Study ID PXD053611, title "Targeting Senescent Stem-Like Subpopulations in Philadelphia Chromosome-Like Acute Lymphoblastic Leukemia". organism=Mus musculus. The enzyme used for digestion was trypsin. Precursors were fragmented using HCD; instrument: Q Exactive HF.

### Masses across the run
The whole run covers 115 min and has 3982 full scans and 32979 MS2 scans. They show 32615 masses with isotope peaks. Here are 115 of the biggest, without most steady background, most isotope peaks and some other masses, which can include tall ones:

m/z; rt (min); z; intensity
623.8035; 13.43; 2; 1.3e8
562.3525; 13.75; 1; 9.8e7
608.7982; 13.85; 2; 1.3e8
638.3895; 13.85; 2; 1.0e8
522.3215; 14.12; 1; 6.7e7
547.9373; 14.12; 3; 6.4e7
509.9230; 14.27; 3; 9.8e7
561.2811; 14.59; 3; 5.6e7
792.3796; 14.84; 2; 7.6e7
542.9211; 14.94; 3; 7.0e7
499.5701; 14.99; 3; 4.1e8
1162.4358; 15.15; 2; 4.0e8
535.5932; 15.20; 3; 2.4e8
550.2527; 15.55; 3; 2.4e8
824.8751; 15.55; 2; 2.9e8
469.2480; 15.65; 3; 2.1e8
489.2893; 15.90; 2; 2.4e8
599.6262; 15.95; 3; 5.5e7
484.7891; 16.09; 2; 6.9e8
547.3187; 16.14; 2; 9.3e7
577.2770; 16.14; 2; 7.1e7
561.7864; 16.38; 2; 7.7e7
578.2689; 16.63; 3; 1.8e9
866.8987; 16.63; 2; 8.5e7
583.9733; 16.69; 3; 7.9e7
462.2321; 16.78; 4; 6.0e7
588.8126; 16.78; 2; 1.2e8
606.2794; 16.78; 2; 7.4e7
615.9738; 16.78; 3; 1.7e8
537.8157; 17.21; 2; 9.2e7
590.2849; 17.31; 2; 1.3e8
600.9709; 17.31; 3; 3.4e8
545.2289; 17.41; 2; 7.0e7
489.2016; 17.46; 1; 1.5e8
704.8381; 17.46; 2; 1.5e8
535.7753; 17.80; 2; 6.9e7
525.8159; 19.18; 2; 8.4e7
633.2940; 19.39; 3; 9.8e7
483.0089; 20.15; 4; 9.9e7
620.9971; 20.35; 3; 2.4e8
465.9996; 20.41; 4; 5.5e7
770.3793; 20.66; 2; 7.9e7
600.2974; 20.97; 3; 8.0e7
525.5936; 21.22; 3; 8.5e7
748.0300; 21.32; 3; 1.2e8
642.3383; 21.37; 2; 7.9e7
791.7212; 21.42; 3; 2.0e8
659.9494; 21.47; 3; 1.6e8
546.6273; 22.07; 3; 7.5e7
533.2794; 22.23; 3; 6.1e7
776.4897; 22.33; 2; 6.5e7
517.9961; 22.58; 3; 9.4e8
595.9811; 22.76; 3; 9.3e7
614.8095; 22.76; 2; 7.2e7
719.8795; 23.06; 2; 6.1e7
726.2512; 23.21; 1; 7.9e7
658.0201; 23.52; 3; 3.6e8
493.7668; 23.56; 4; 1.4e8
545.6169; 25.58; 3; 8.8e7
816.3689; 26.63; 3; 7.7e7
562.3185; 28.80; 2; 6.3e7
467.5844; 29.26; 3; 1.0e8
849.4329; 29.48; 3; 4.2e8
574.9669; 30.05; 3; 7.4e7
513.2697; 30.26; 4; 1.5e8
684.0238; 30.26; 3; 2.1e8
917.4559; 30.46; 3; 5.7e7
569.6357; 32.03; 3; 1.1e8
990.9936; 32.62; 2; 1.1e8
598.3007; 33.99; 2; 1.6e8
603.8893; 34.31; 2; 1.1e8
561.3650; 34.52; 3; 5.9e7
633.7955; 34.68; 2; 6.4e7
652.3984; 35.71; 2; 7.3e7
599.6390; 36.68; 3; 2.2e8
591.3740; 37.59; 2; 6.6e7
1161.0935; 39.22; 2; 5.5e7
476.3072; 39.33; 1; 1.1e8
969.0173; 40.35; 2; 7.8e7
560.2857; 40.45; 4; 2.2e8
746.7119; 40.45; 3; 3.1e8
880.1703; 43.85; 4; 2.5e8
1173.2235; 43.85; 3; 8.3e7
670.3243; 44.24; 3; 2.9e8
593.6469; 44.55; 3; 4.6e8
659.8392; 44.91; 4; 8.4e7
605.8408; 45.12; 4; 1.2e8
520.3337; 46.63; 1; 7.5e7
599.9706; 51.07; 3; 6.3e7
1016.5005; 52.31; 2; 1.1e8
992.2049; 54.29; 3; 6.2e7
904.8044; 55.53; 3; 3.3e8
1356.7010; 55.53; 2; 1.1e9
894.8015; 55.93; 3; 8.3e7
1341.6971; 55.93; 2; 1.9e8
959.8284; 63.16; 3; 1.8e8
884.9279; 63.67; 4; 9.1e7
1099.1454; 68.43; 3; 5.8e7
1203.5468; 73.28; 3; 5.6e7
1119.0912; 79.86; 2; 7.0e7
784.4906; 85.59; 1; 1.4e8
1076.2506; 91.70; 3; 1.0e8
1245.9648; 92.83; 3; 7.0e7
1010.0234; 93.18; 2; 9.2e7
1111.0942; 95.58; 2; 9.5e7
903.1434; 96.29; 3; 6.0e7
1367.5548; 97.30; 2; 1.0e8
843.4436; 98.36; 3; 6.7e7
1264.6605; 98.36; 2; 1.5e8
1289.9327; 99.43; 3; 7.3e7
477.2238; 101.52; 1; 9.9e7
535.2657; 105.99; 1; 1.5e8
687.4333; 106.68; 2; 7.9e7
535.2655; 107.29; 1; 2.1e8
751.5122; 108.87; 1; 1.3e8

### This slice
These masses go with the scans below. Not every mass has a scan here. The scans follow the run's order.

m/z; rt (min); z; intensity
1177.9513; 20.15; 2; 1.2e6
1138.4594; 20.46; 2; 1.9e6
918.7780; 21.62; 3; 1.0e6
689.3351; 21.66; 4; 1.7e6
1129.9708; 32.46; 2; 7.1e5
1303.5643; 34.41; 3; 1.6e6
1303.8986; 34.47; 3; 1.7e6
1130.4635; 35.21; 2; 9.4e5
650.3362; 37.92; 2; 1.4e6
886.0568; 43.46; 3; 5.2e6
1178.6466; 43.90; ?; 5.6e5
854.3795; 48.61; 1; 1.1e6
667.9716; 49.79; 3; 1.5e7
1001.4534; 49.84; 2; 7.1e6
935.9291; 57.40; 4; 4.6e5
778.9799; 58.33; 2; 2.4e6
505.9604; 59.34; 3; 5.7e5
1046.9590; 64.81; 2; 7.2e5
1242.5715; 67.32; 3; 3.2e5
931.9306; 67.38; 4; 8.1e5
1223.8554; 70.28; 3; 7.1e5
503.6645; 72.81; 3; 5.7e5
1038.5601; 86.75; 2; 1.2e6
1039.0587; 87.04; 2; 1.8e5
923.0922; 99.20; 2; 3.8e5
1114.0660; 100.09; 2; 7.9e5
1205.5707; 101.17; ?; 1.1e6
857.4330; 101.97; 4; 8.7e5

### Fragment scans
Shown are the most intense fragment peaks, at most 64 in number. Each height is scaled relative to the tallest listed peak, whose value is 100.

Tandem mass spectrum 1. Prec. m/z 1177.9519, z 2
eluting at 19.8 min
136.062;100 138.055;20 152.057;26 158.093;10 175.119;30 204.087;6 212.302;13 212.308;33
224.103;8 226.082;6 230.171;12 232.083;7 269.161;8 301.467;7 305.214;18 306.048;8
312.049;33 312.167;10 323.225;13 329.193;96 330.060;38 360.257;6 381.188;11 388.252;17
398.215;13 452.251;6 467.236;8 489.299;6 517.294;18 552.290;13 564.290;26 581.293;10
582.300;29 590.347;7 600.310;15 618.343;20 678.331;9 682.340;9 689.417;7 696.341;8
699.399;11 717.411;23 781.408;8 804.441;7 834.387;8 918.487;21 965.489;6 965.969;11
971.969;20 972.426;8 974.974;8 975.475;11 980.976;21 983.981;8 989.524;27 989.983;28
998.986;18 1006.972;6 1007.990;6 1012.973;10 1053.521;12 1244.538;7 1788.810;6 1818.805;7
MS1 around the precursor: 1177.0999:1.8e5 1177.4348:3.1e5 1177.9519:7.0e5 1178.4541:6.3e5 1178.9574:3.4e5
Call: (tmtpro)-M(ox)ETVSNASS(ph)SS(ph)NPSS(ph)PGR
Reliability: 20%
Competing matches: (tmtpro)-M(ox)ETVSNASS(ph)S(ph)SNPSS(ph)PGR 15%; (tmtpro)-M(ox)ETVSNASSS(ph)S(ph)NPSS(ph)PGR 15%; (tmtpro)-M(ox)ETVSNAS(ph)SSS(ph)NPSS(ph)PGR 10%; none of these 40%
Annotation for the first candidate: y3 329.193 | y1 175.119 | y6-H3PO4 582.300 | b7-CH4SO 989.524 | b4-CH4SO 717.411 | b6-CH4SO 918.487 | b3-CH4SO 618.343 | whole tag 305.214 | b2-CH4SO 517.294 | y4-H3PO4 398.215 | b7 1053.521 | b2 581.293 | y3-NH3 312.167 | y1-NH3 158.093 | b3 682.340 | y7-H3PO4 696.341 | b4 781.408 | b5-CH4SO 804.441 | b1 452.251

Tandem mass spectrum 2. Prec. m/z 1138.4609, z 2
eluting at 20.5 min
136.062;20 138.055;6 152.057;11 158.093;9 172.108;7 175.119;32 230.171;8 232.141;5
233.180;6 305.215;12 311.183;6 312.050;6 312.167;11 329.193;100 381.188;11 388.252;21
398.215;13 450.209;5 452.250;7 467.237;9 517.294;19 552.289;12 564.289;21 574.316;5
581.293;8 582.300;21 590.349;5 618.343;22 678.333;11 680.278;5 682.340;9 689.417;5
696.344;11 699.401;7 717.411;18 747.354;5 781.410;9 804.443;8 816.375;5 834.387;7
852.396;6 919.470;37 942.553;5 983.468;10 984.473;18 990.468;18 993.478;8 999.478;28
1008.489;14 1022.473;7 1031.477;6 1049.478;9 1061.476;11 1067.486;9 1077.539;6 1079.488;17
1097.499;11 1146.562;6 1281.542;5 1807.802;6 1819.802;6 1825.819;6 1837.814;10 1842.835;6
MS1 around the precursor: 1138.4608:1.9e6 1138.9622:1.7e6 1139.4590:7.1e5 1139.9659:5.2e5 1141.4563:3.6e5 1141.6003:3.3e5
Call: (tmtpro)-M(ox)ETVS(ph)NASSSSNPSS(ph)PGR as its M+1 isotope
Reliability: 25%
Competing matches: (tmtpro)-M(ox)ETVSNAS(ph)SSSNPSS(ph)PGR as its M+1 isotope 10%; (tmtpro)-M(ox)ETVSNASS(ph)SSNPSS(ph)PGR as its M+1 isotope 10%; (tmtpro)-M(ox)ETVSNASSSS(ph)NPSS(ph)PGR as its M+1 isotope 10%; none of these 45%
Annotation for the first candidate: y3 329.193 | y1 175.119 | b3-CH4SO 618.343 | y6-H3PO4 582.300 | b2-CH4SO 517.294 | b4-CH4SO 717.411 | y4-H3PO4 398.215 | whole tag 305.215 | y3-NH3 312.167 | y7-H3PO4 696.344 | b3 682.340 | y1-NH3 158.093 | b4 781.410 | b2 581.293 | b1 452.250 | y3-H2O 311.183 | y6 680.278 | y2 232.141

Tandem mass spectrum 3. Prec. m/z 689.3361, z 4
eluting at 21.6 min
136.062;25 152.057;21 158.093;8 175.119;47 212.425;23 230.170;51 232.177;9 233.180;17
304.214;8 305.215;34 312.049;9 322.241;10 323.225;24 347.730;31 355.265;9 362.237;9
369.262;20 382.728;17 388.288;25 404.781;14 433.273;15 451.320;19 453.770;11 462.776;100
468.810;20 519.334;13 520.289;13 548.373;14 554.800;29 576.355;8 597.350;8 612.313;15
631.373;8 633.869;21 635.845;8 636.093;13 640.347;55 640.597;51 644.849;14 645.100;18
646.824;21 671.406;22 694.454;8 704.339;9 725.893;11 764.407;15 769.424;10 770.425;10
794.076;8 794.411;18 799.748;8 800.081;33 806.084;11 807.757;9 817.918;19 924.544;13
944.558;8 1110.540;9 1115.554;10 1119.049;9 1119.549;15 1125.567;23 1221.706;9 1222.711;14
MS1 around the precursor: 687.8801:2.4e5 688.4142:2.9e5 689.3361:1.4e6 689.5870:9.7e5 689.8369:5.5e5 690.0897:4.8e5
Call: (tmtpro)-K(tmtpro)AQTNDS(ph)DS(ph)DTESK(tmtpro)R
Reliability: 99%
Competing matches: -
Annotation: y5(2+) 462.776 | y1 175.119 | whole tag 305.215 | y3(2+) 347.730 | y7-H3PO4(2+) 554.800 | b6(2+) 633.869 | b1(2+) 369.262 | b3(2+) 468.810 | y8-H3PO4(2+) 612.313 | b2(2+) 404.781 | y5 924.544 | b4(2+) 519.334 | y6(2+) 520.289 | y5-H2O(2+) 453.770 | b8-H3PO4(2+) 725.893 | b5(2+) 576.355 | y1-NH3 158.093 | y3 694.454 | y2(2+) 304.214

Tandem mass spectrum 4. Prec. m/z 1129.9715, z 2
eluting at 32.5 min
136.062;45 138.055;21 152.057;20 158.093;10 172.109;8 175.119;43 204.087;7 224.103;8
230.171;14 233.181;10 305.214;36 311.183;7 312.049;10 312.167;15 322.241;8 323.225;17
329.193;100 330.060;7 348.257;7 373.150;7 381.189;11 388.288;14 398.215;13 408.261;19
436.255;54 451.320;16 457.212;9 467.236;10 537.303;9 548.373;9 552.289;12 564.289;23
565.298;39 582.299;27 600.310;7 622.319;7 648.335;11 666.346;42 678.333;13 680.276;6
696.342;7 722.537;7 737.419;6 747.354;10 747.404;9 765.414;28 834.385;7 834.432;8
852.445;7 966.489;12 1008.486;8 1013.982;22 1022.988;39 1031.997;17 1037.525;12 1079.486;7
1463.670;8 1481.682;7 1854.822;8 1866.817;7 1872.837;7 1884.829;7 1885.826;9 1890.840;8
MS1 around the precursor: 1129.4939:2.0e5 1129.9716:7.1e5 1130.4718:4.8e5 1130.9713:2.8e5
Call: (tmtpro)-METVSNASS(ph)SSNPSS(ph)PGR
Reliability: 30%
Competing matches: (tmtpro)-METVSNAS(ph)SSSNPSS(ph)PGR 25%; (tmtpro)-METVSNASSSS(ph)NPSS(ph)PGR 25%; (tmtpro)-METVSNASSS(ph)SNPSS(ph)PGR 15%
Annotation for the first candidate: y3 329.193 | b1 436.255 | y1 175.119 | b3 666.346 | b2 565.298 | whole tag 305.214 | b4 765.414 | y6-H3PO4 582.299 | a1 408.261 | y3-NH3 312.167 | y4-H3PO4 398.215 | b6 966.489 | b7 1037.525 | b3-H2O 648.335 | y1-NH3 158.093 | a2 537.303 | b4-H2O 747.404 | b5-H2O 834.432 | b12-H3PO4 1481.682 | y3-H2O 311.183 | b5 852.445 | y7-H3PO4 696.342 | a4 737.419 | y6 680.276

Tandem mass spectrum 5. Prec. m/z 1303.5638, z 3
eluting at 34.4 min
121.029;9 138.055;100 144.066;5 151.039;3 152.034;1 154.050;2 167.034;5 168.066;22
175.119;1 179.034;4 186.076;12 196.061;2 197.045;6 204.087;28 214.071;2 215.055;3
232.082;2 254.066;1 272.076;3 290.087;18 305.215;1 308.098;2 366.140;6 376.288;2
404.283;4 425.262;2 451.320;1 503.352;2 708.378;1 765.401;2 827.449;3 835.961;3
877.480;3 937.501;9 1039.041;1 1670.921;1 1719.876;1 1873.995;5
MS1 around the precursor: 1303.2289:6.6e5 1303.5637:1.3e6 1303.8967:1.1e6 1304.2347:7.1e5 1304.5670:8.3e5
Call: (tmtpro)-VVN(HexNAc4Hex5NeuGc2)STTGPGEHLR as its M+1 isotope
Reliability: 90%
Competing matches: -
Annotation: HexNAc fragment oxonium 138.055 | HexNAc oxonium 204.087 | HexNAc-2H2O oxonium 168.066 | NeuGc-H2O oxonium 290.087 | HexNAc-H2O oxonium 186.076 | Y1(2+) 937.501 | HexHexNAc oxonium 366.140 | HexNAc fragment oxonium 144.066 | Y1 1873.995 | b1 404.283 | Y0(2+) 835.961 | a1 376.288 | NeuGc oxonium 308.098 | y3 425.262 | y7 765.401 | b2 503.352 | whole tag 305.215 | Y0 1670.921 | y1 175.119 | y6 708.378 | Y2(2+) 1039.041

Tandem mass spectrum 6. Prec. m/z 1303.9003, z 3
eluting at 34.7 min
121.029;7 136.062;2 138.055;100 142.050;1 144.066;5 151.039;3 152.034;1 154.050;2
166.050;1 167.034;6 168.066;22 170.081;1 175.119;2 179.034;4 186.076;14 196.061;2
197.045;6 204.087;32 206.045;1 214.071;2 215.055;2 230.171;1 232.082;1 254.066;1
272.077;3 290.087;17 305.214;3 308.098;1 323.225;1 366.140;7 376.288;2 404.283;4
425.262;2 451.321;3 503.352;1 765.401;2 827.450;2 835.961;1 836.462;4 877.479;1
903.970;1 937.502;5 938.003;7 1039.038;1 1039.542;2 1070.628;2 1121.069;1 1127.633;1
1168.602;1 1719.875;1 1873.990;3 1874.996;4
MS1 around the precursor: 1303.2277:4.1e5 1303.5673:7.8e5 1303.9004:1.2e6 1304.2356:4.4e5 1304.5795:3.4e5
Call: (tmtpro)-VVN(HexNAc4Hex5NeuGc2)STTGPGEHLR as its M+2 isotope
Reliability: 90%
Competing matches: -
Annotation: HexNAc fragment oxonium 138.055 | HexNAc oxonium 204.087 | HexNAc-2H2O oxonium 168.066 | NeuGc-H2O oxonium 290.087 | HexNAc-H2O oxonium 186.076 | HexHexNAc oxonium 366.140 | Y1(2+) isotope 938.003 | Y1(2+) 937.502 | HexNAc fragment oxonium 144.066 | Y1 isotope 1874.996 | Y0(2+) isotope 836.462 | b1 404.283 | Y1 1873.990 | whole tag 305.214 | a1 376.288 | y7 765.401 | y3 425.262 | Y2(2+) isotope 1039.542 | y1 175.119 | Y0(2+) 835.961 | b2 503.352 | NeuGc oxonium 308.098 | Y2(2+) 1039.038

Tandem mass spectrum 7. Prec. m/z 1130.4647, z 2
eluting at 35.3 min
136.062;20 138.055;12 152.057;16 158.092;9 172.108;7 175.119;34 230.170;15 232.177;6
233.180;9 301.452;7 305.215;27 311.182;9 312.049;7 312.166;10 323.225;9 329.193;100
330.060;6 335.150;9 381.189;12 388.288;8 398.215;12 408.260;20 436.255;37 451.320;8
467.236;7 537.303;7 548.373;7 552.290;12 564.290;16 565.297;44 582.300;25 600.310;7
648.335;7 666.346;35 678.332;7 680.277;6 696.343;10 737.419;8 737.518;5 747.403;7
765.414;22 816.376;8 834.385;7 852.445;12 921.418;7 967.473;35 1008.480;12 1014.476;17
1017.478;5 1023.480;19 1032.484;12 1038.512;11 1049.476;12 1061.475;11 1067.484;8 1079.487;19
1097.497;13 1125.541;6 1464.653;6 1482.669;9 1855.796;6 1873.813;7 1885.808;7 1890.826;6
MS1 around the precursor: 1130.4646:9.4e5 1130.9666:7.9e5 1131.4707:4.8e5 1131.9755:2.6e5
Call: (tmtpro)-METVSN(deam)AS(ph)S(ph)SSNPSSPGR
Reliability: 25%
Competing matches: (tmtpro)-METVSNAS(ph)SSSNPSS(ph)PGR as its M+1 isotope 15%; (tmtpro)-METVSNASS(ph)SSNPSS(ph)PGR as its M+1 isotope 10%; (tmtpro)-METVSNASSSS(ph)NPSS(ph)PGR as its M+1 isotope 10%; none of these 40%
Annotation for the first candidate: y3 329.193 | b2 565.297 | b1 436.255 | b6 967.473 | b3 666.346 | y1 175.119 | whole tag 305.215 | y6-H2O 582.300 | b4 765.414 | a1 408.260 | y4-H2O 398.215 | b5 852.445 | b7 1038.512 | y7-H2O 696.343 | y3-NH3 312.166 | y3-H2O 311.182 | y1-NH3 158.092 | a4 737.419 | y6 600.310 | b4-H2O 747.403 | b3-H2O 648.335 | a2 537.303

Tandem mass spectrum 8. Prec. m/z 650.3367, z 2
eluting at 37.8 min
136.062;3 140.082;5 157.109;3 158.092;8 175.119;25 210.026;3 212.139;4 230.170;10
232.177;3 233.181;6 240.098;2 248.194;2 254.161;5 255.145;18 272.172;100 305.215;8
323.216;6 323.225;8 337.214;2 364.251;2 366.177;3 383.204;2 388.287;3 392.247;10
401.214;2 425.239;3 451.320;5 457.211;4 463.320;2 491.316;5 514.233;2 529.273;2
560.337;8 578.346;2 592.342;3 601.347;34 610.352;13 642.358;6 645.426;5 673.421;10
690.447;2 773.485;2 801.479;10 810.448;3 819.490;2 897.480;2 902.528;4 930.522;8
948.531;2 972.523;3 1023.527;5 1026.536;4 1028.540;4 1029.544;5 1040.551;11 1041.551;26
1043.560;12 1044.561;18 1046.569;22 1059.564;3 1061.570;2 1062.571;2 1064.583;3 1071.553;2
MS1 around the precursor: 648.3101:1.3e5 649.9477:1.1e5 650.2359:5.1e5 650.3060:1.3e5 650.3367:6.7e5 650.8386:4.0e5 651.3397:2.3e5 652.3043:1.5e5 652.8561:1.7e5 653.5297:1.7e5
Call: (tmtpro)-SVS(ph)LQEPR
Reliability: 99%
Competing matches: -
Annotation: y2 272.172 | prec-H3PO4(2+) 601.347 | y1 175.119 | y2-NH3 255.145 | b1 392.247 | b5-H3PO4 801.479 | b4-H3PO4 673.421 | b6-H3PO4 930.522 | whole tag 305.215 | y1-NH3 158.092 | b3-H3PO4 560.337 | y5 642.358 | y2-H2O 254.161 | b2 491.316 | y1-H2O 157.109 | y7-H3PO4 810.448 | a1 364.251 | y3-H2O 383.204 | a2 463.320 | y4 529.273 | y3 401.214

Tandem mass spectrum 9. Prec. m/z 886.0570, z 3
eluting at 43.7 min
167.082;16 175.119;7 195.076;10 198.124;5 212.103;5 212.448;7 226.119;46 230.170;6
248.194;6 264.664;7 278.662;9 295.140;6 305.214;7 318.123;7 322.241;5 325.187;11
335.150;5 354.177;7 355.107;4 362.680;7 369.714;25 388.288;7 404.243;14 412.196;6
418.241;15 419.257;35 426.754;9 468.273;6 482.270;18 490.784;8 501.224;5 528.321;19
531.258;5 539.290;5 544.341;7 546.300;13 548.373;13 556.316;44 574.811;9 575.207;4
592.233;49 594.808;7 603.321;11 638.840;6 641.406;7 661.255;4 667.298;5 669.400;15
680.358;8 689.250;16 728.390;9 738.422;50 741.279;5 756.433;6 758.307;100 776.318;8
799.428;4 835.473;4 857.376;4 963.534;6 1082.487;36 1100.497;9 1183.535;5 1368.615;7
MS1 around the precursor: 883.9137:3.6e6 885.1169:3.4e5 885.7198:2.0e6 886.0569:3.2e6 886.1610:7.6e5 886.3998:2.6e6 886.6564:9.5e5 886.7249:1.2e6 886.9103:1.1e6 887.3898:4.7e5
Call: (tmtpro)-NHLS(ph)PQEGGATPQVPS(ph)PC(cam)C(cam)R
Reliability: 90%
Competing matches: -
Annotation: y6-H3PO4 758.307 | b4-H3PO4 738.422 | y4 592.233 | PQ internal 226.119 | b2 556.316 | y9-H3PO4 1082.487 | b1 419.257 | b4-H3PO4(2+) 369.714 | a2 528.321 | b6-H3PO4(2+) 482.270 | b5-H3PO4(2+) 418.241 | b3 669.400 | PQV internal 325.187 | b2(2+) 278.662 | whole tag 305.214 | y2-NH3 318.123 | y1 175.119 | y13-H3PO4 1368.615 | a3 641.406 | b6-H3PO4 963.534 | y2 335.150 | b6(2+) 531.258 | PQ-CO internal 198.124 | y10-H3PO4 1183.535 | b2-NH3 539.290 | y5-H3PO4 661.255 | y7-H3PO4 857.376 | y4-NH3 575.207 | b5-H3PO4 835.473

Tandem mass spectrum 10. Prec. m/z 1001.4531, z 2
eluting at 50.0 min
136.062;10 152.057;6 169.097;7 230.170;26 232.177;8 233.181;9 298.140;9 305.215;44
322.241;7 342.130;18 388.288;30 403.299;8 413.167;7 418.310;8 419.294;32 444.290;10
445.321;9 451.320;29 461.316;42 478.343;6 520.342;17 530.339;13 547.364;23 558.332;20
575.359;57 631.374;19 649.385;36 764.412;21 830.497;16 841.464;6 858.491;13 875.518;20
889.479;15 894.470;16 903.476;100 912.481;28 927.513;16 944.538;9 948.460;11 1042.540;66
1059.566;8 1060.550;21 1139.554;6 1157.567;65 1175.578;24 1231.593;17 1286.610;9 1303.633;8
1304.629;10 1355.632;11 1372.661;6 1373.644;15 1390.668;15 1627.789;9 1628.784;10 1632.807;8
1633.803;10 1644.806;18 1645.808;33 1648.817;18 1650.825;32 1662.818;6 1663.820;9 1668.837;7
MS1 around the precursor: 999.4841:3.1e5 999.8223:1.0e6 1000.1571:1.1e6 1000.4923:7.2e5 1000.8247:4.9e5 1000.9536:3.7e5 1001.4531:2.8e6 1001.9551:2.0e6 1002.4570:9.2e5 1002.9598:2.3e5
Call: (tmtpro)-RNPWS(ph)DDES(ph)K(tmtpro)
Reliability: 99%
Competing matches: -
Annotation: b6-H3PO4 1042.540 | b7-H3PO4 1157.567 | b2 575.359 | whole tag 305.215 | b1 461.316 | y3-H3PO4 649.385 | y1 451.320 | a2 547.364 | y4-H3PO4 764.412 | b2-NH3 558.332 | y2-H3PO4 520.342 | b5-H3PO4 927.513 | a4 830.497 | b4 858.491 | b8-H3PO4 1286.610 | b4-NH3 841.464

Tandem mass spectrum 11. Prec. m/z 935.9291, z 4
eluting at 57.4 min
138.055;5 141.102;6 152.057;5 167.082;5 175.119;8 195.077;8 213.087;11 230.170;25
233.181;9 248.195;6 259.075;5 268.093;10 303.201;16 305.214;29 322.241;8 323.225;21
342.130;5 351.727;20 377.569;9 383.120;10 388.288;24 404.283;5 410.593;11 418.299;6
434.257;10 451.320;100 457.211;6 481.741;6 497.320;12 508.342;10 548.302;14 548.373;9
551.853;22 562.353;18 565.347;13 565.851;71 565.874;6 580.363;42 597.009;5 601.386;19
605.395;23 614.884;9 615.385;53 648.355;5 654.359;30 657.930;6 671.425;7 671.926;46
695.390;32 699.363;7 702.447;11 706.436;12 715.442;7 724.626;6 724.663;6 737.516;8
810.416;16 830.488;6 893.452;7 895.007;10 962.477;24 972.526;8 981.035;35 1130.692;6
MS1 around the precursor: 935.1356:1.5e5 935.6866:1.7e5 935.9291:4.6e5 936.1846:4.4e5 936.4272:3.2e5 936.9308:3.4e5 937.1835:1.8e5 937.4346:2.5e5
Call: (tmtpro)-K(tmtpro)QQHVISTEEGDM(ox)METNS(ph)T(ph)DDEK(tmtpro)
Reliability: 50%
Competing matches: (tmtpro)-K(tmtpro)QQHVISTEEGDM(ox)MET(ph)NST(ph)DDEK(tmtpro) 30%; (tmtpro)-K(tmtpro)QQHVISTEEGDMM(ox)ET(ph)NS(ph)TDDEK(tmtpro) 10%; (tmtpro)-K(tmtpro)QQHVISTEEGDM(ox)MET(ph)NS(ph)TDDEK(tmtpro) 10%
Annotation for the first candidate: y1 451.320 | b4(2+) 565.851 | b5(2+) 615.385 | b6(2+) 671.926 | y2 580.363 | b12(2+) 981.035 | y3 695.390 | b12(3+) 654.359 | whole tag 305.214 | y2-H2O 562.353 | y4 810.416 | b7-H2O(2+) 706.436 | b3(2+) 497.320 | b5(3+) 410.593 | b10(2+) 895.007 | b4(3+) 377.569 | b12-NH3(2+) 972.526 | b1 737.516 | b7(2+) 715.442 | y5-H3PO4 893.452 | b4 1130.692 | b9(2+) 830.488 | b10(3+) 597.009

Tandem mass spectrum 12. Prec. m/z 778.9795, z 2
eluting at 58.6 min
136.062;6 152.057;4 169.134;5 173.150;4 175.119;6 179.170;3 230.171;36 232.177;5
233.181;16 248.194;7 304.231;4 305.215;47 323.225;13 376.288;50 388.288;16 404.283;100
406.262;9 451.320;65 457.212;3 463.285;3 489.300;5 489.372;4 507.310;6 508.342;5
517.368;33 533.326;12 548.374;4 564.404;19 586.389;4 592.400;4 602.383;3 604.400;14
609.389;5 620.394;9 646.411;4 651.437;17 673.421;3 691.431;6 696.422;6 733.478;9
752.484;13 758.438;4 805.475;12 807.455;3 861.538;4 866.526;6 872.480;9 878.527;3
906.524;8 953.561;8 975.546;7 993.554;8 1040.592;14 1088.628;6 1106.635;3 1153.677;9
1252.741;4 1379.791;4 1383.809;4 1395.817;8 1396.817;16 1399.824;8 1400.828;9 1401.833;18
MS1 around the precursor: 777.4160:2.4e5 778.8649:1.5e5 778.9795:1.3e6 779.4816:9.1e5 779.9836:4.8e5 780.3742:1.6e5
Call: (tmtpro)-VISSNTSLK(tmtpro)
Reliability: 99%
Competing matches: -
Annotation: b1 404.283 | y1 451.320 | a1 376.288 | whole tag 305.215 | b2 517.368 | y2 564.404 | y3 651.437 | b3 604.400 | y7 1040.592 | y4 752.484 | b5 805.475 | y8 1153.677 | b7 993.554 | y6 953.561 | b6 906.524 | b7-H2O 975.546 | b8-H2O 1088.628 | y5 866.526 | b4 691.431 | b3-H2O 586.389 | a2 489.372 | b4-H2O 673.421 | b8 1106.635 | a6 878.527

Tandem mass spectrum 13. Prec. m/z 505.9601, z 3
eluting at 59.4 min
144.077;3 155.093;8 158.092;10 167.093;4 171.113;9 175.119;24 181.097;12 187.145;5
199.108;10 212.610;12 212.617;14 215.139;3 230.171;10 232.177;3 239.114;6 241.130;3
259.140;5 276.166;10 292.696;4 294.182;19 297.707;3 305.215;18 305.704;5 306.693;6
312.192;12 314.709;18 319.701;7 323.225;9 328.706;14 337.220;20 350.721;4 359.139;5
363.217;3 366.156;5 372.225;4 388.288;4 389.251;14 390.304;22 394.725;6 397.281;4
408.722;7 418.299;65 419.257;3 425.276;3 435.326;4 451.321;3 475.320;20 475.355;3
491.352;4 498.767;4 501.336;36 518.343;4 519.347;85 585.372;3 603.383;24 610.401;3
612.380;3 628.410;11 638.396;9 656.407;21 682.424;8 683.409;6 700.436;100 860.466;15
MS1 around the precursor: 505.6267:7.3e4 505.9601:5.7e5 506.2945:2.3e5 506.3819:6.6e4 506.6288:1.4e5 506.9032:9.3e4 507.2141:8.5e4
Call: (tmtpro)-ITHC(cam)PTLLTR
Reliability: 99%
Competing matches: -
Annotation: y6 700.436 | b2 519.347 | b1 418.299 | b2-H2O 501.336 | y1 175.119 | y5 603.383 | a1 390.304 | b3 656.407 | PTL-H2O internal 294.182 | whole tag 305.215 | y7 860.466 | y3 389.251 | b3(2+) 328.706 | PTL internal 312.192 | PT-H2O internal 181.097 | a3 628.410 | y1-NH3 158.092 | PT internal 199.108 | y2 276.166 | PT-CO internal 171.113 | b3-H2O 638.396 | y6-H2O 682.424 | b3-H2O(2+) 319.701 | b4(2+) 408.722 | y6-NH3 683.409 | TH internal 239.114 | C(cam)PT internal 359.139 | TL-CO internal 187.145 | y2-NH3 259.140 | a2 491.352 | b6-H2O(2+) 498.767 | y3-NH3 372.225 | y6(2+) 350.721 | TL internal 215.139 | y5-H2O 585.372 | PTLL internal 425.276

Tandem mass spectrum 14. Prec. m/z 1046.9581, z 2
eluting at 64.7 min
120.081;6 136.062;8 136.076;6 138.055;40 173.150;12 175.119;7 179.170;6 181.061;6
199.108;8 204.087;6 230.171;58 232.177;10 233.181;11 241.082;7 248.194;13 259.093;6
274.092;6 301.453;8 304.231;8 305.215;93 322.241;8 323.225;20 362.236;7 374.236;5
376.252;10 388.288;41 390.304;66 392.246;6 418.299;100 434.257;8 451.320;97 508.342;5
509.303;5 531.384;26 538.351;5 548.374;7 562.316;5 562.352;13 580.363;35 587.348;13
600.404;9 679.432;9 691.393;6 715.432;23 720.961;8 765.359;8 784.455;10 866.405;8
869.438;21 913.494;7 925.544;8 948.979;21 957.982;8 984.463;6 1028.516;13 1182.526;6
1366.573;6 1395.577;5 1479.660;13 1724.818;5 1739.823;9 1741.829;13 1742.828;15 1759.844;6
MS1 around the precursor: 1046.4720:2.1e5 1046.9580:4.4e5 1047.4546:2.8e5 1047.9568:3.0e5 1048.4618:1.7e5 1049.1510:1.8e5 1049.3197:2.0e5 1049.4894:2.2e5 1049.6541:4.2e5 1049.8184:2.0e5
Call: (tmtpro)-ILS(ph)DS(ph)EDC(cam)EEK(tmtpro)
Reliability: 99%
Competing matches: -
Annotation: b1 418.299 | y1 451.320 | whole tag 305.215 | a1 390.304 | y2 580.363 | b2 531.384 | b4-H3PO4 715.432 | y4 869.438 | y2-H2O 562.352 | b3-H3PO4 600.404 | y5 984.463 | y7-H3PO4 1182.526 | y3-H2O 691.393

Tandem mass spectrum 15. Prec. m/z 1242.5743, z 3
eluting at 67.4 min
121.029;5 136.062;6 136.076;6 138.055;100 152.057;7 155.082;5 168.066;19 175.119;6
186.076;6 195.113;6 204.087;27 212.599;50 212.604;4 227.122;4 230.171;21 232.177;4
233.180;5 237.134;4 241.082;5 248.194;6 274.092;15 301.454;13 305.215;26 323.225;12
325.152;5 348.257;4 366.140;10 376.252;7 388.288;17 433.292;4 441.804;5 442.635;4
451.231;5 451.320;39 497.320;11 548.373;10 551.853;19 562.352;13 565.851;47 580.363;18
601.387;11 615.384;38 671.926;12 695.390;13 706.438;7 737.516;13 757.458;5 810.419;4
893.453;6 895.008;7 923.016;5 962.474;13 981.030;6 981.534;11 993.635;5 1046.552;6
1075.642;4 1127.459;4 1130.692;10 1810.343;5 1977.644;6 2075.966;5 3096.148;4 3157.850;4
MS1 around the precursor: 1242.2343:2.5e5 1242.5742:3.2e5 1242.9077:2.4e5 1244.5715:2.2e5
Call: (tmtpro)-K(tmtpro)QQHVISTEEGDMMETNS(ph)T(ph)DDEK(tmtpro) as its M+1 isotope
Reliability: 55%
Competing matches: (tmtpro)-K(tmtpro)QQHVISTEEGDMMET(ph)NST(ph)DDEK(tmtpro) as its M+1 isotope 35%; (tmtpro)-K(tmtpro)QQHVISTEEGDMMET(ph)NS(ph)TDDEK(tmtpro) as its M+1 isotope 10%
Annotation for the first candidate: b4(2+) 565.851 | y1 451.320 | b5(2+) 615.384 | whole tag 305.215 | y2 580.363 | y3 695.390 | b1 737.516 | y2-H2O 562.352 | b6(2+) 671.926 | b3(2+) 497.320 | b12(2+) isotope 981.534 | b4 1130.692 | b7-H2O(2+) 706.438 | b10(2+) 895.008 | b12(2+) 981.030 | b13(2+) 1046.552 | y5-H3PO4 893.453 | b3 993.635 | b8-NH3(2+) 757.458 | y4 810.419 | b2(2+) 433.292

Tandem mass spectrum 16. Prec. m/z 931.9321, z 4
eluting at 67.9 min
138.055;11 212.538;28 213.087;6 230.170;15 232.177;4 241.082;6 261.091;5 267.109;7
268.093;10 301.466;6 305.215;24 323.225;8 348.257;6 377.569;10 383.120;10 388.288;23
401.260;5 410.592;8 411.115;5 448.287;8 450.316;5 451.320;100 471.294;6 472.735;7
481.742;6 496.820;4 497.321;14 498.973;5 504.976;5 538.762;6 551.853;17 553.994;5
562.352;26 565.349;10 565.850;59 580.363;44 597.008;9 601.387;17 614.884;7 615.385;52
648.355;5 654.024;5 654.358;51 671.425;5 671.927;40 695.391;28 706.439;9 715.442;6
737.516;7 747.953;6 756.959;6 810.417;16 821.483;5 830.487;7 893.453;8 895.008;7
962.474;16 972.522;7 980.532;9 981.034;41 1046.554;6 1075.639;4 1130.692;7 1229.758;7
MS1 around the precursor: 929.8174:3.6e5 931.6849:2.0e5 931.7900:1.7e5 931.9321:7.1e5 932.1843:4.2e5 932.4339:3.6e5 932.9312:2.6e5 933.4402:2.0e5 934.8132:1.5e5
Call: (tmtpro)-K(tmtpro)QQHVISTEEGDMMETNS(ph)T(ph)DDEK(tmtpro)
Reliability: 55%
Competing matches: (tmtpro)-K(tmtpro)QQHVISTEEGDMMET(ph)NST(ph)DDEK(tmtpro) 35%; (tmtpro)-K(tmtpro)QQHVISTEEGDMMET(ph)NS(ph)TDDEK(tmtpro) 10%
Annotation for the first candidate: y1 451.320 | b4(2+) 565.850 | b5(2+) 615.385 | b12(3+) 654.358 | y2 580.363 | b12(2+) 981.034 | b6(2+) 671.927 | y3 695.391 | y2-H2O 562.352 | whole tag 305.215 | y4 810.417 | b3(2+) 497.321 | b4(3+) 377.569 | b7-H2O(2+) 706.439 | b10(3+) 597.008 | b6(3+) 448.287 | b5(3+) 410.592 | y5-H3PO4 893.453 | b1 737.516 | b4 1130.692 | b9(2+) 830.487 | b10(2+) 895.008 | b5 1229.758 | b12-NH3(2+) 972.522 | b8-H2O(2+) 756.959 | b7(2+) 715.442 | b13(2+) 1046.554 | b9(3+) 553.994 | b9-H2O(2+) 821.483 | ME internal 261.091

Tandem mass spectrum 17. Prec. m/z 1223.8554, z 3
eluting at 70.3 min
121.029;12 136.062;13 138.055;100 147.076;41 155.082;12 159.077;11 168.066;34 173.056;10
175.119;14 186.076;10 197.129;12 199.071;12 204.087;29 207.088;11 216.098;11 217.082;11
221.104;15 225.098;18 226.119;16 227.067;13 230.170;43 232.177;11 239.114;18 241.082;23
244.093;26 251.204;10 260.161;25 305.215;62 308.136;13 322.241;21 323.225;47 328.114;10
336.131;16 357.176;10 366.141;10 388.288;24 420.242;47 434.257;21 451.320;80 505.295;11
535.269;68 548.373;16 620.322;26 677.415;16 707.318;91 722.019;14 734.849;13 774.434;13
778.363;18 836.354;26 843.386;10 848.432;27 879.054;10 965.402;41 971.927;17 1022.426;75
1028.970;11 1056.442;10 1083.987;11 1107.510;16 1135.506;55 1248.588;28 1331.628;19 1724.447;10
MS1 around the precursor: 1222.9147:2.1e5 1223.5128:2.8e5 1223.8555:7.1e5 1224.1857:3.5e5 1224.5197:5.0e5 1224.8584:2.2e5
Call: (tmtpro)-DDGDEEGLLT(ph)HSEEELEHSQDTDAEDGALQ as its M+1 isotope
Reliability: 75%
Competing matches: (tmtpro)-DDGDEEGLLTHS(ph)EEELEHSQDTDAEDGALQ as its M+1 isotope 10%
Annotation for the first candidate: b4 707.318 | b7 1022.426 | b2 535.269 | whole tag 305.215 | b8 1135.506 | b1 420.242 | y1 147.076 | b6 965.402 | b9 1248.588 | b5 836.354 | DGA internal 244.093 | y2 260.161 | b10-H3PO4 1331.628 | b12-H3PO4(2+) 778.363 | b15-H3PO4(2+) 971.927 | a8 1107.510 | b11-H3PO4(2+) 734.849 | DGAL internal 357.176

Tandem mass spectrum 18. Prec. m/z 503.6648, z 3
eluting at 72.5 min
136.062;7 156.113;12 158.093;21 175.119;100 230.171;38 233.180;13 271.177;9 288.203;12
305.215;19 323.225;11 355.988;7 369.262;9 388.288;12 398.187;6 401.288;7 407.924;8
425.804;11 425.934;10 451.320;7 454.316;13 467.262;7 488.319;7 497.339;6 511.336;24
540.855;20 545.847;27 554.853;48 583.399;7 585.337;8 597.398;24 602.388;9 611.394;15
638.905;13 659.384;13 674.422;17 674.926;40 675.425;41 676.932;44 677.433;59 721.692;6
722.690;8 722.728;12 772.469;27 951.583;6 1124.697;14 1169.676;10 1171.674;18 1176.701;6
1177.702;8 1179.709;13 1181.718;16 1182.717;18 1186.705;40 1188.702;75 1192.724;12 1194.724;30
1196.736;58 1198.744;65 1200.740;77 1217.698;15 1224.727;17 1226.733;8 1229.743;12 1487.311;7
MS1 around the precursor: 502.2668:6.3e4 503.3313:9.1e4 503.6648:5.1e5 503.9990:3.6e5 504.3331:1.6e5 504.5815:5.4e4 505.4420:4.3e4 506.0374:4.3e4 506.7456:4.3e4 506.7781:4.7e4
Call: (tmtpro)-K(tmtpro)LGNSLLR
Reliability: 99%
Competing matches: -
Annotation: y1 175.119 | b5(2+) 554.853 | y7 772.469 | b5-H2O(2+) 545.847 | b4(2+) 511.336 | y1-NH3 158.093 | whole tag 305.215 | b6(2+) 611.394 | b3(2+) 454.316 | y6 659.384 | y2 288.203 | b2(2+) 425.804 | b6-H2O(2+) 602.388 | b1(2+) 369.262 | y2-NH3 271.177 | y5-NH3 585.337 | y3 401.288 | y4 488.319

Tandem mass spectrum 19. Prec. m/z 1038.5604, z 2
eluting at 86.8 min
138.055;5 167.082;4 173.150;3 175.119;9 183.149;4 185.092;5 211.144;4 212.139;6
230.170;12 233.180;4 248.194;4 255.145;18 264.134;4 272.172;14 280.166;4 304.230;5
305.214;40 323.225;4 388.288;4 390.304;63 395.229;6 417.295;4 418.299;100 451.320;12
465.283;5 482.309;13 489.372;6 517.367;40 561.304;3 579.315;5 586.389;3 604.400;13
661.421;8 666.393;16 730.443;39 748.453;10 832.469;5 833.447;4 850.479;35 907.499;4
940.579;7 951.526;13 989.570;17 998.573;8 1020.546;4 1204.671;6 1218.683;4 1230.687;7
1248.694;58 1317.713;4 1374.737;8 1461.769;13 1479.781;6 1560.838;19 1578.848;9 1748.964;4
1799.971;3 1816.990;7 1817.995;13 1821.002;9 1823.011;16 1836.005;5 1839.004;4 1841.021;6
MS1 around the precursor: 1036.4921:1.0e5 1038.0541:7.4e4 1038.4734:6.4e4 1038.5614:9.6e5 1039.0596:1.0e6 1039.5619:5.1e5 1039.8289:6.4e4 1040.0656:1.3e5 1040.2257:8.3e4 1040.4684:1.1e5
Call: (tmtpro)-IVSGS(ph)PISTPSPSPLPR
Reliability: 95%
Competing matches: -
Annotation: b1 418.299 | a1 390.304 | y12 1248.694 | b2 517.367 | whole tag 305.214 | b5-H3PO4 730.443 | y8 850.479 | y16-H3PO4 1560.838 | y2-NH3 255.145 | prec-H3PO4(2+) 989.570 | y6 666.393 | y2 272.172 | b3 604.400 | y9 951.526 | y4 482.309 | y15-H3PO4 1461.769 | y1 175.119 | b4 661.421 | y14-H3PO4 1374.737 | y12-H2O 1230.687 | b7-H3PO4 940.579 | a2 489.372 | PSPL internal 395.229 | PS internal 185.092 | y8-H2O 832.469 | PSPSPL internal 579.315 | y4-NH3 465.283 | PI-CO internal 183.149 | y8-NH3 833.447 | PS-H2O internal 167.082 | y13-H3PO4 1317.713 | b7-H2O 1020.546 | PI internal 211.144 | b3-H2O 586.389

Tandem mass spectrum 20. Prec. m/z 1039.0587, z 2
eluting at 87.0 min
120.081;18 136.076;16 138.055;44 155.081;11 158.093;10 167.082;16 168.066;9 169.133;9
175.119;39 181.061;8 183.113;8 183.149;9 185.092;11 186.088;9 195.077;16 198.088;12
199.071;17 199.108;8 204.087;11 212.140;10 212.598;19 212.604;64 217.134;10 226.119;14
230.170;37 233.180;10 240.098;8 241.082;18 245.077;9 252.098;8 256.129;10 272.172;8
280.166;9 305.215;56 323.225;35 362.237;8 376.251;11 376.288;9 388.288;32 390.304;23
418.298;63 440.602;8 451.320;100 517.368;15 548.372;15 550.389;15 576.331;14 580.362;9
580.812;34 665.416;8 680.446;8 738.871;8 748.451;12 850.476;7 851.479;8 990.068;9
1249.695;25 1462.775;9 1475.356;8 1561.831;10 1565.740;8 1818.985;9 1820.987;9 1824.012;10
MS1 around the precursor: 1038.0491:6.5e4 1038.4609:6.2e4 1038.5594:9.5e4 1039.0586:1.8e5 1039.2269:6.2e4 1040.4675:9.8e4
Call: (tmtpro)-IVSGSPIST(ph)PSPSPLPR as its M+1 isotope
Reliability: 40%
Competing matches: (tmtpro)-IVSGSPIS(ph)TPSPSPLPR as its M+1 isotope 25%; (tmtpro)-IVSGS(ph)PISTPSPSPLPR as its M+1 isotope 10%; none of these 25%
Annotation for the first candidate: b1 418.298 | whole tag 305.215 | y1 175.119 | a1 390.304 | b2 517.368 | b5 748.451 | y1-NH3 158.093 | y8 isotope 851.479 | y2 272.172 | y8 850.476

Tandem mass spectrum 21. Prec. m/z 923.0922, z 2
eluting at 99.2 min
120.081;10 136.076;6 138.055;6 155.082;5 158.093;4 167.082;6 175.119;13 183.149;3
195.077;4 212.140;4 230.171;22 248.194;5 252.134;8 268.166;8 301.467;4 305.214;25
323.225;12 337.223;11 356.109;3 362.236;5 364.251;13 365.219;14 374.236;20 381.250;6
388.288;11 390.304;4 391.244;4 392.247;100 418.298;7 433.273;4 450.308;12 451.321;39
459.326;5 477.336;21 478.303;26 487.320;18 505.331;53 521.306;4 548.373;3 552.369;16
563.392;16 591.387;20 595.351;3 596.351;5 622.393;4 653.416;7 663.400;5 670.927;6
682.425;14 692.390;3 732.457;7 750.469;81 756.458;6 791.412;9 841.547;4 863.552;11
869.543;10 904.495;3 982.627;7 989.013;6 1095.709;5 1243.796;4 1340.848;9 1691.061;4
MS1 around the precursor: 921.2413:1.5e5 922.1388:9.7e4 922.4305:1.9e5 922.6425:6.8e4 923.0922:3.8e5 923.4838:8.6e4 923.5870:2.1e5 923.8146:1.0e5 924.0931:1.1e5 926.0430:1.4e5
Call: (tmtpro)-SLPPGLLLPTTK(tmtpro)
Reliability: 99%
Competing matches: -
Annotation: b1 392.247 | y4 750.469 | b2 505.331 | y1 451.321 | PPGLL internal 478.303 | whole tag 305.214 | a2 477.336 | PPGLLL internal 591.387 | b2-H2O 487.320 | y2 552.369 | LPPG internal 365.219 | a1 364.251 | y5 863.552 | b6 869.543 | y10 1340.848 | PGL internal 268.166 | PPG internal 252.134 | b7 982.627 | y4-H2O 732.457 | y3 653.416 | b5 756.458 | PGLL internal 381.250 | y10(2+) 670.927 | PG internal 155.082 | b8 1095.709 | y9 1243.796 | a6 841.547

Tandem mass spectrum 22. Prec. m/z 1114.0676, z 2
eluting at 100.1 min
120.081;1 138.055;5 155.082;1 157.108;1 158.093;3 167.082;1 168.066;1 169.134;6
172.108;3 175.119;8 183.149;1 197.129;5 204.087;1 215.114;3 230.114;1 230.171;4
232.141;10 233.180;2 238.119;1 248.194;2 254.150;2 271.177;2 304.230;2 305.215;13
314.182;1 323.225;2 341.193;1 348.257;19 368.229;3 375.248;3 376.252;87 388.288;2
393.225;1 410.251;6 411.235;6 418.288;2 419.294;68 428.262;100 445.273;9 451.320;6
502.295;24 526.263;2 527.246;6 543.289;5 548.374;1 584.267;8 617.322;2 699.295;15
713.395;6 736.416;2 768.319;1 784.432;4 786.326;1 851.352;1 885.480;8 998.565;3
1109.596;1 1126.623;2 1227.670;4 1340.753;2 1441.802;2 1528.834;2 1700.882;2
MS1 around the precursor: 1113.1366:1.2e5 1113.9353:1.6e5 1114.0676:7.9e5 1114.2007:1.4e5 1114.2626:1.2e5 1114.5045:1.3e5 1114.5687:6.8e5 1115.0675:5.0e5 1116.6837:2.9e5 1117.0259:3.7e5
Call: (tmtpro)-AC(triox)GDSTLTQITAGLDPVGR
Reliability: 90%
Competing matches: -
Annotation: y4 428.262 | b1 376.252 | a1 348.257 | b4 699.295 | whole tag 305.215 | y2 232.141 | y1 175.119 | y9 885.480 | b3 584.267 | b2 527.246 | y7 713.395 | PV-CO internal 169.134 | y4-NH3 411.235 | y4-H2O 410.251 | PV internal 197.129 | y5 543.289 | y12 1227.670 | y8 784.432 | y10 998.565 | y1-NH3 158.093 | y2-NH3 215.114 | y17 1700.882 | y13 1340.753 | y15 1528.834 | y14 1441.802 | PVG internal 254.150 | y11 1126.623 | y5-NH3 526.263 | b5 786.326 | y3-NH3 314.182 | y11-NH3 1109.596 | b5-H2O 768.319 | TQ internal 230.114 | y1-H2O 157.108

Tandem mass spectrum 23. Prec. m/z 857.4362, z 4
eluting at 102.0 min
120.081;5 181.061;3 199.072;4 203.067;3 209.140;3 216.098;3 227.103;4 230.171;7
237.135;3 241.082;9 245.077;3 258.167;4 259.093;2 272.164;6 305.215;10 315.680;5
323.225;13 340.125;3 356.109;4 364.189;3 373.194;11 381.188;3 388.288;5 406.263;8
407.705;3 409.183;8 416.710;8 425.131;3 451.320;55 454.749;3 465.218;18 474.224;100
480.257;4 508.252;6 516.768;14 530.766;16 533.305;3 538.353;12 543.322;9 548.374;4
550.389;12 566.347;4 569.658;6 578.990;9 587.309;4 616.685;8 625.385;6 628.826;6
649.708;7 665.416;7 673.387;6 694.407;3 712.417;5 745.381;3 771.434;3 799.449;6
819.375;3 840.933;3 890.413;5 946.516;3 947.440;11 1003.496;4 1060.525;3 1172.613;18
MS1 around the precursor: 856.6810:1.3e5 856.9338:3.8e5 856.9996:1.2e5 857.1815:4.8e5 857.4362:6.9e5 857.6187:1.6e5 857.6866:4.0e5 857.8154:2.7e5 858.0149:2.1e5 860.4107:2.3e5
Call: (tmtpro)-THSDSDILTNIEDPSSHVPEFSSSSK(tmtpro) as its M+2 isotope
Reliability: 98%
Competing matches: -
Annotation: b6(2+) 474.224 | y1 451.320 | b6-H2O(2+) 465.218 | y8 1172.613 | b7(2+) 530.766 | y2 538.353 | b4(2+) 373.194 | b6 947.440 | whole tag 305.215 | b2 543.322 | PSSH internal 409.183 | b1 406.263 | b5(2+) 416.710 | b9-H2O(2+) 628.826 | y3 625.385 | PSSHV internal 508.252 | b2(2+) 272.164 | y5 799.449 | imm. F 120.081 | y4 712.417 | b3(2+) 315.680 | PE internal 227.103 | b8(2+) 587.309 | ED internal 245.077 | y6 946.516 | b4 745.381 | TN internal 216.098 | b5-H2O(2+) 407.705 | b4-H2O(2+) 364.189 | SD internal 203.067 | y4-H2O 694.407 | HV internal 237.135 | b7 1060.525 | HSD internal 340.125 | HV-CO internal 209.140

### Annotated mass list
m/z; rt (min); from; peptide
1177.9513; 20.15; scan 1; (tmtpro)-M(ox)ETVSNASS(ph)SS(ph)NPSS(ph)PGR (only a guess)
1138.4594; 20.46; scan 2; (tmtpro)-M(ox)ETVS(ph)NASSSSNPSS(ph)PGR as its M+1 isotope (only a guess)
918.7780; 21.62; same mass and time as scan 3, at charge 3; (tmtpro)-K(tmtpro)AQTNDS(ph)DS(ph)DTESK(tmtpro)R
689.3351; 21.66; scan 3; (tmtpro)-K(tmtpro)AQTNDS(ph)DS(ph)DTESK(tmtpro)R
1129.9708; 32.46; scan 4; (tmtpro)-METVSNASS(ph)SSNPSS(ph)PGR (site uncertain)
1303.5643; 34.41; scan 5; (tmtpro)-VVN(HexNAc4Hex5NeuGc2)STTGPGEHLR as its M+1 isotope
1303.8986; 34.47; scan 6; (tmtpro)-VVN(HexNAc4Hex5NeuGc2)STTGPGEHLR as its M+2 isotope
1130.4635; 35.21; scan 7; (tmtpro)-METVSN(deam)AS(ph)S(ph)SSNPSSPGR (only a guess)
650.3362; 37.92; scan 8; (tmtpro)-SVS(ph)LQEPR
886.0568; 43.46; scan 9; (tmtpro)-NHLS(ph)PQEGGATPQVPS(ph)PC(cam)C(cam)R
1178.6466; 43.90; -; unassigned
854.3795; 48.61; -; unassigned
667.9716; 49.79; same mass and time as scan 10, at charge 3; (tmtpro)-RNPWS(ph)DDES(ph)K(tmtpro)
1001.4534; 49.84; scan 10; (tmtpro)-RNPWS(ph)DDES(ph)K(tmtpro)
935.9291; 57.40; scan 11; (tmtpro)-K(tmtpro)QQHVISTEEGDM(ox)METNS(ph)T(ph)DDEK(tmtpro) (site uncertain)
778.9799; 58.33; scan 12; (tmtpro)-VISSNTSLK(tmtpro)
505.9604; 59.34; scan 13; (tmtpro)-ITHC(cam)PTLLTR
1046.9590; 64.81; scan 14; (tmtpro)-ILS(ph)DS(ph)EDC(cam)EEK(tmtpro)
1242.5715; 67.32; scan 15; (tmtpro)-K(tmtpro)QQHVISTEEGDMMETNS(ph)T(ph)DDEK(tmtpro) as its M+1 isotope (site uncertain)
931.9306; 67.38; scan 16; (tmtpro)-K(tmtpro)QQHVISTEEGDMMETNS(ph)T(ph)DDEK(tmtpro) (site uncertain)
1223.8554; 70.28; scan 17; (tmtpro)-DDGDEEGLLT(ph)HSEEELEHSQDTDAEDGALQ as its M+1 isotope (site uncertain)
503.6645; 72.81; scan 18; (tmtpro)-K(tmtpro)LGNSLLR
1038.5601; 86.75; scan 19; (tmtpro)-IVSGS(ph)PISTPSPSPLPR
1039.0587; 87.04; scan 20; (tmtpro)-IVSGSPIST(ph)PSPSPLPR as its M+1 isotope (only a guess)
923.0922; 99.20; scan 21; (tmtpro)-SLPPGLLLPTTK(tmtpro)
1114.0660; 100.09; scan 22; (tmtpro)-AC(triox)GDSTLTQITAGLDPVGR
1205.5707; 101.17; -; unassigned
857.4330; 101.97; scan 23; (tmtpro)-THSDSDILTNIEDPSSHVPEFSSSSK(tmtpro) as its M+2 isotope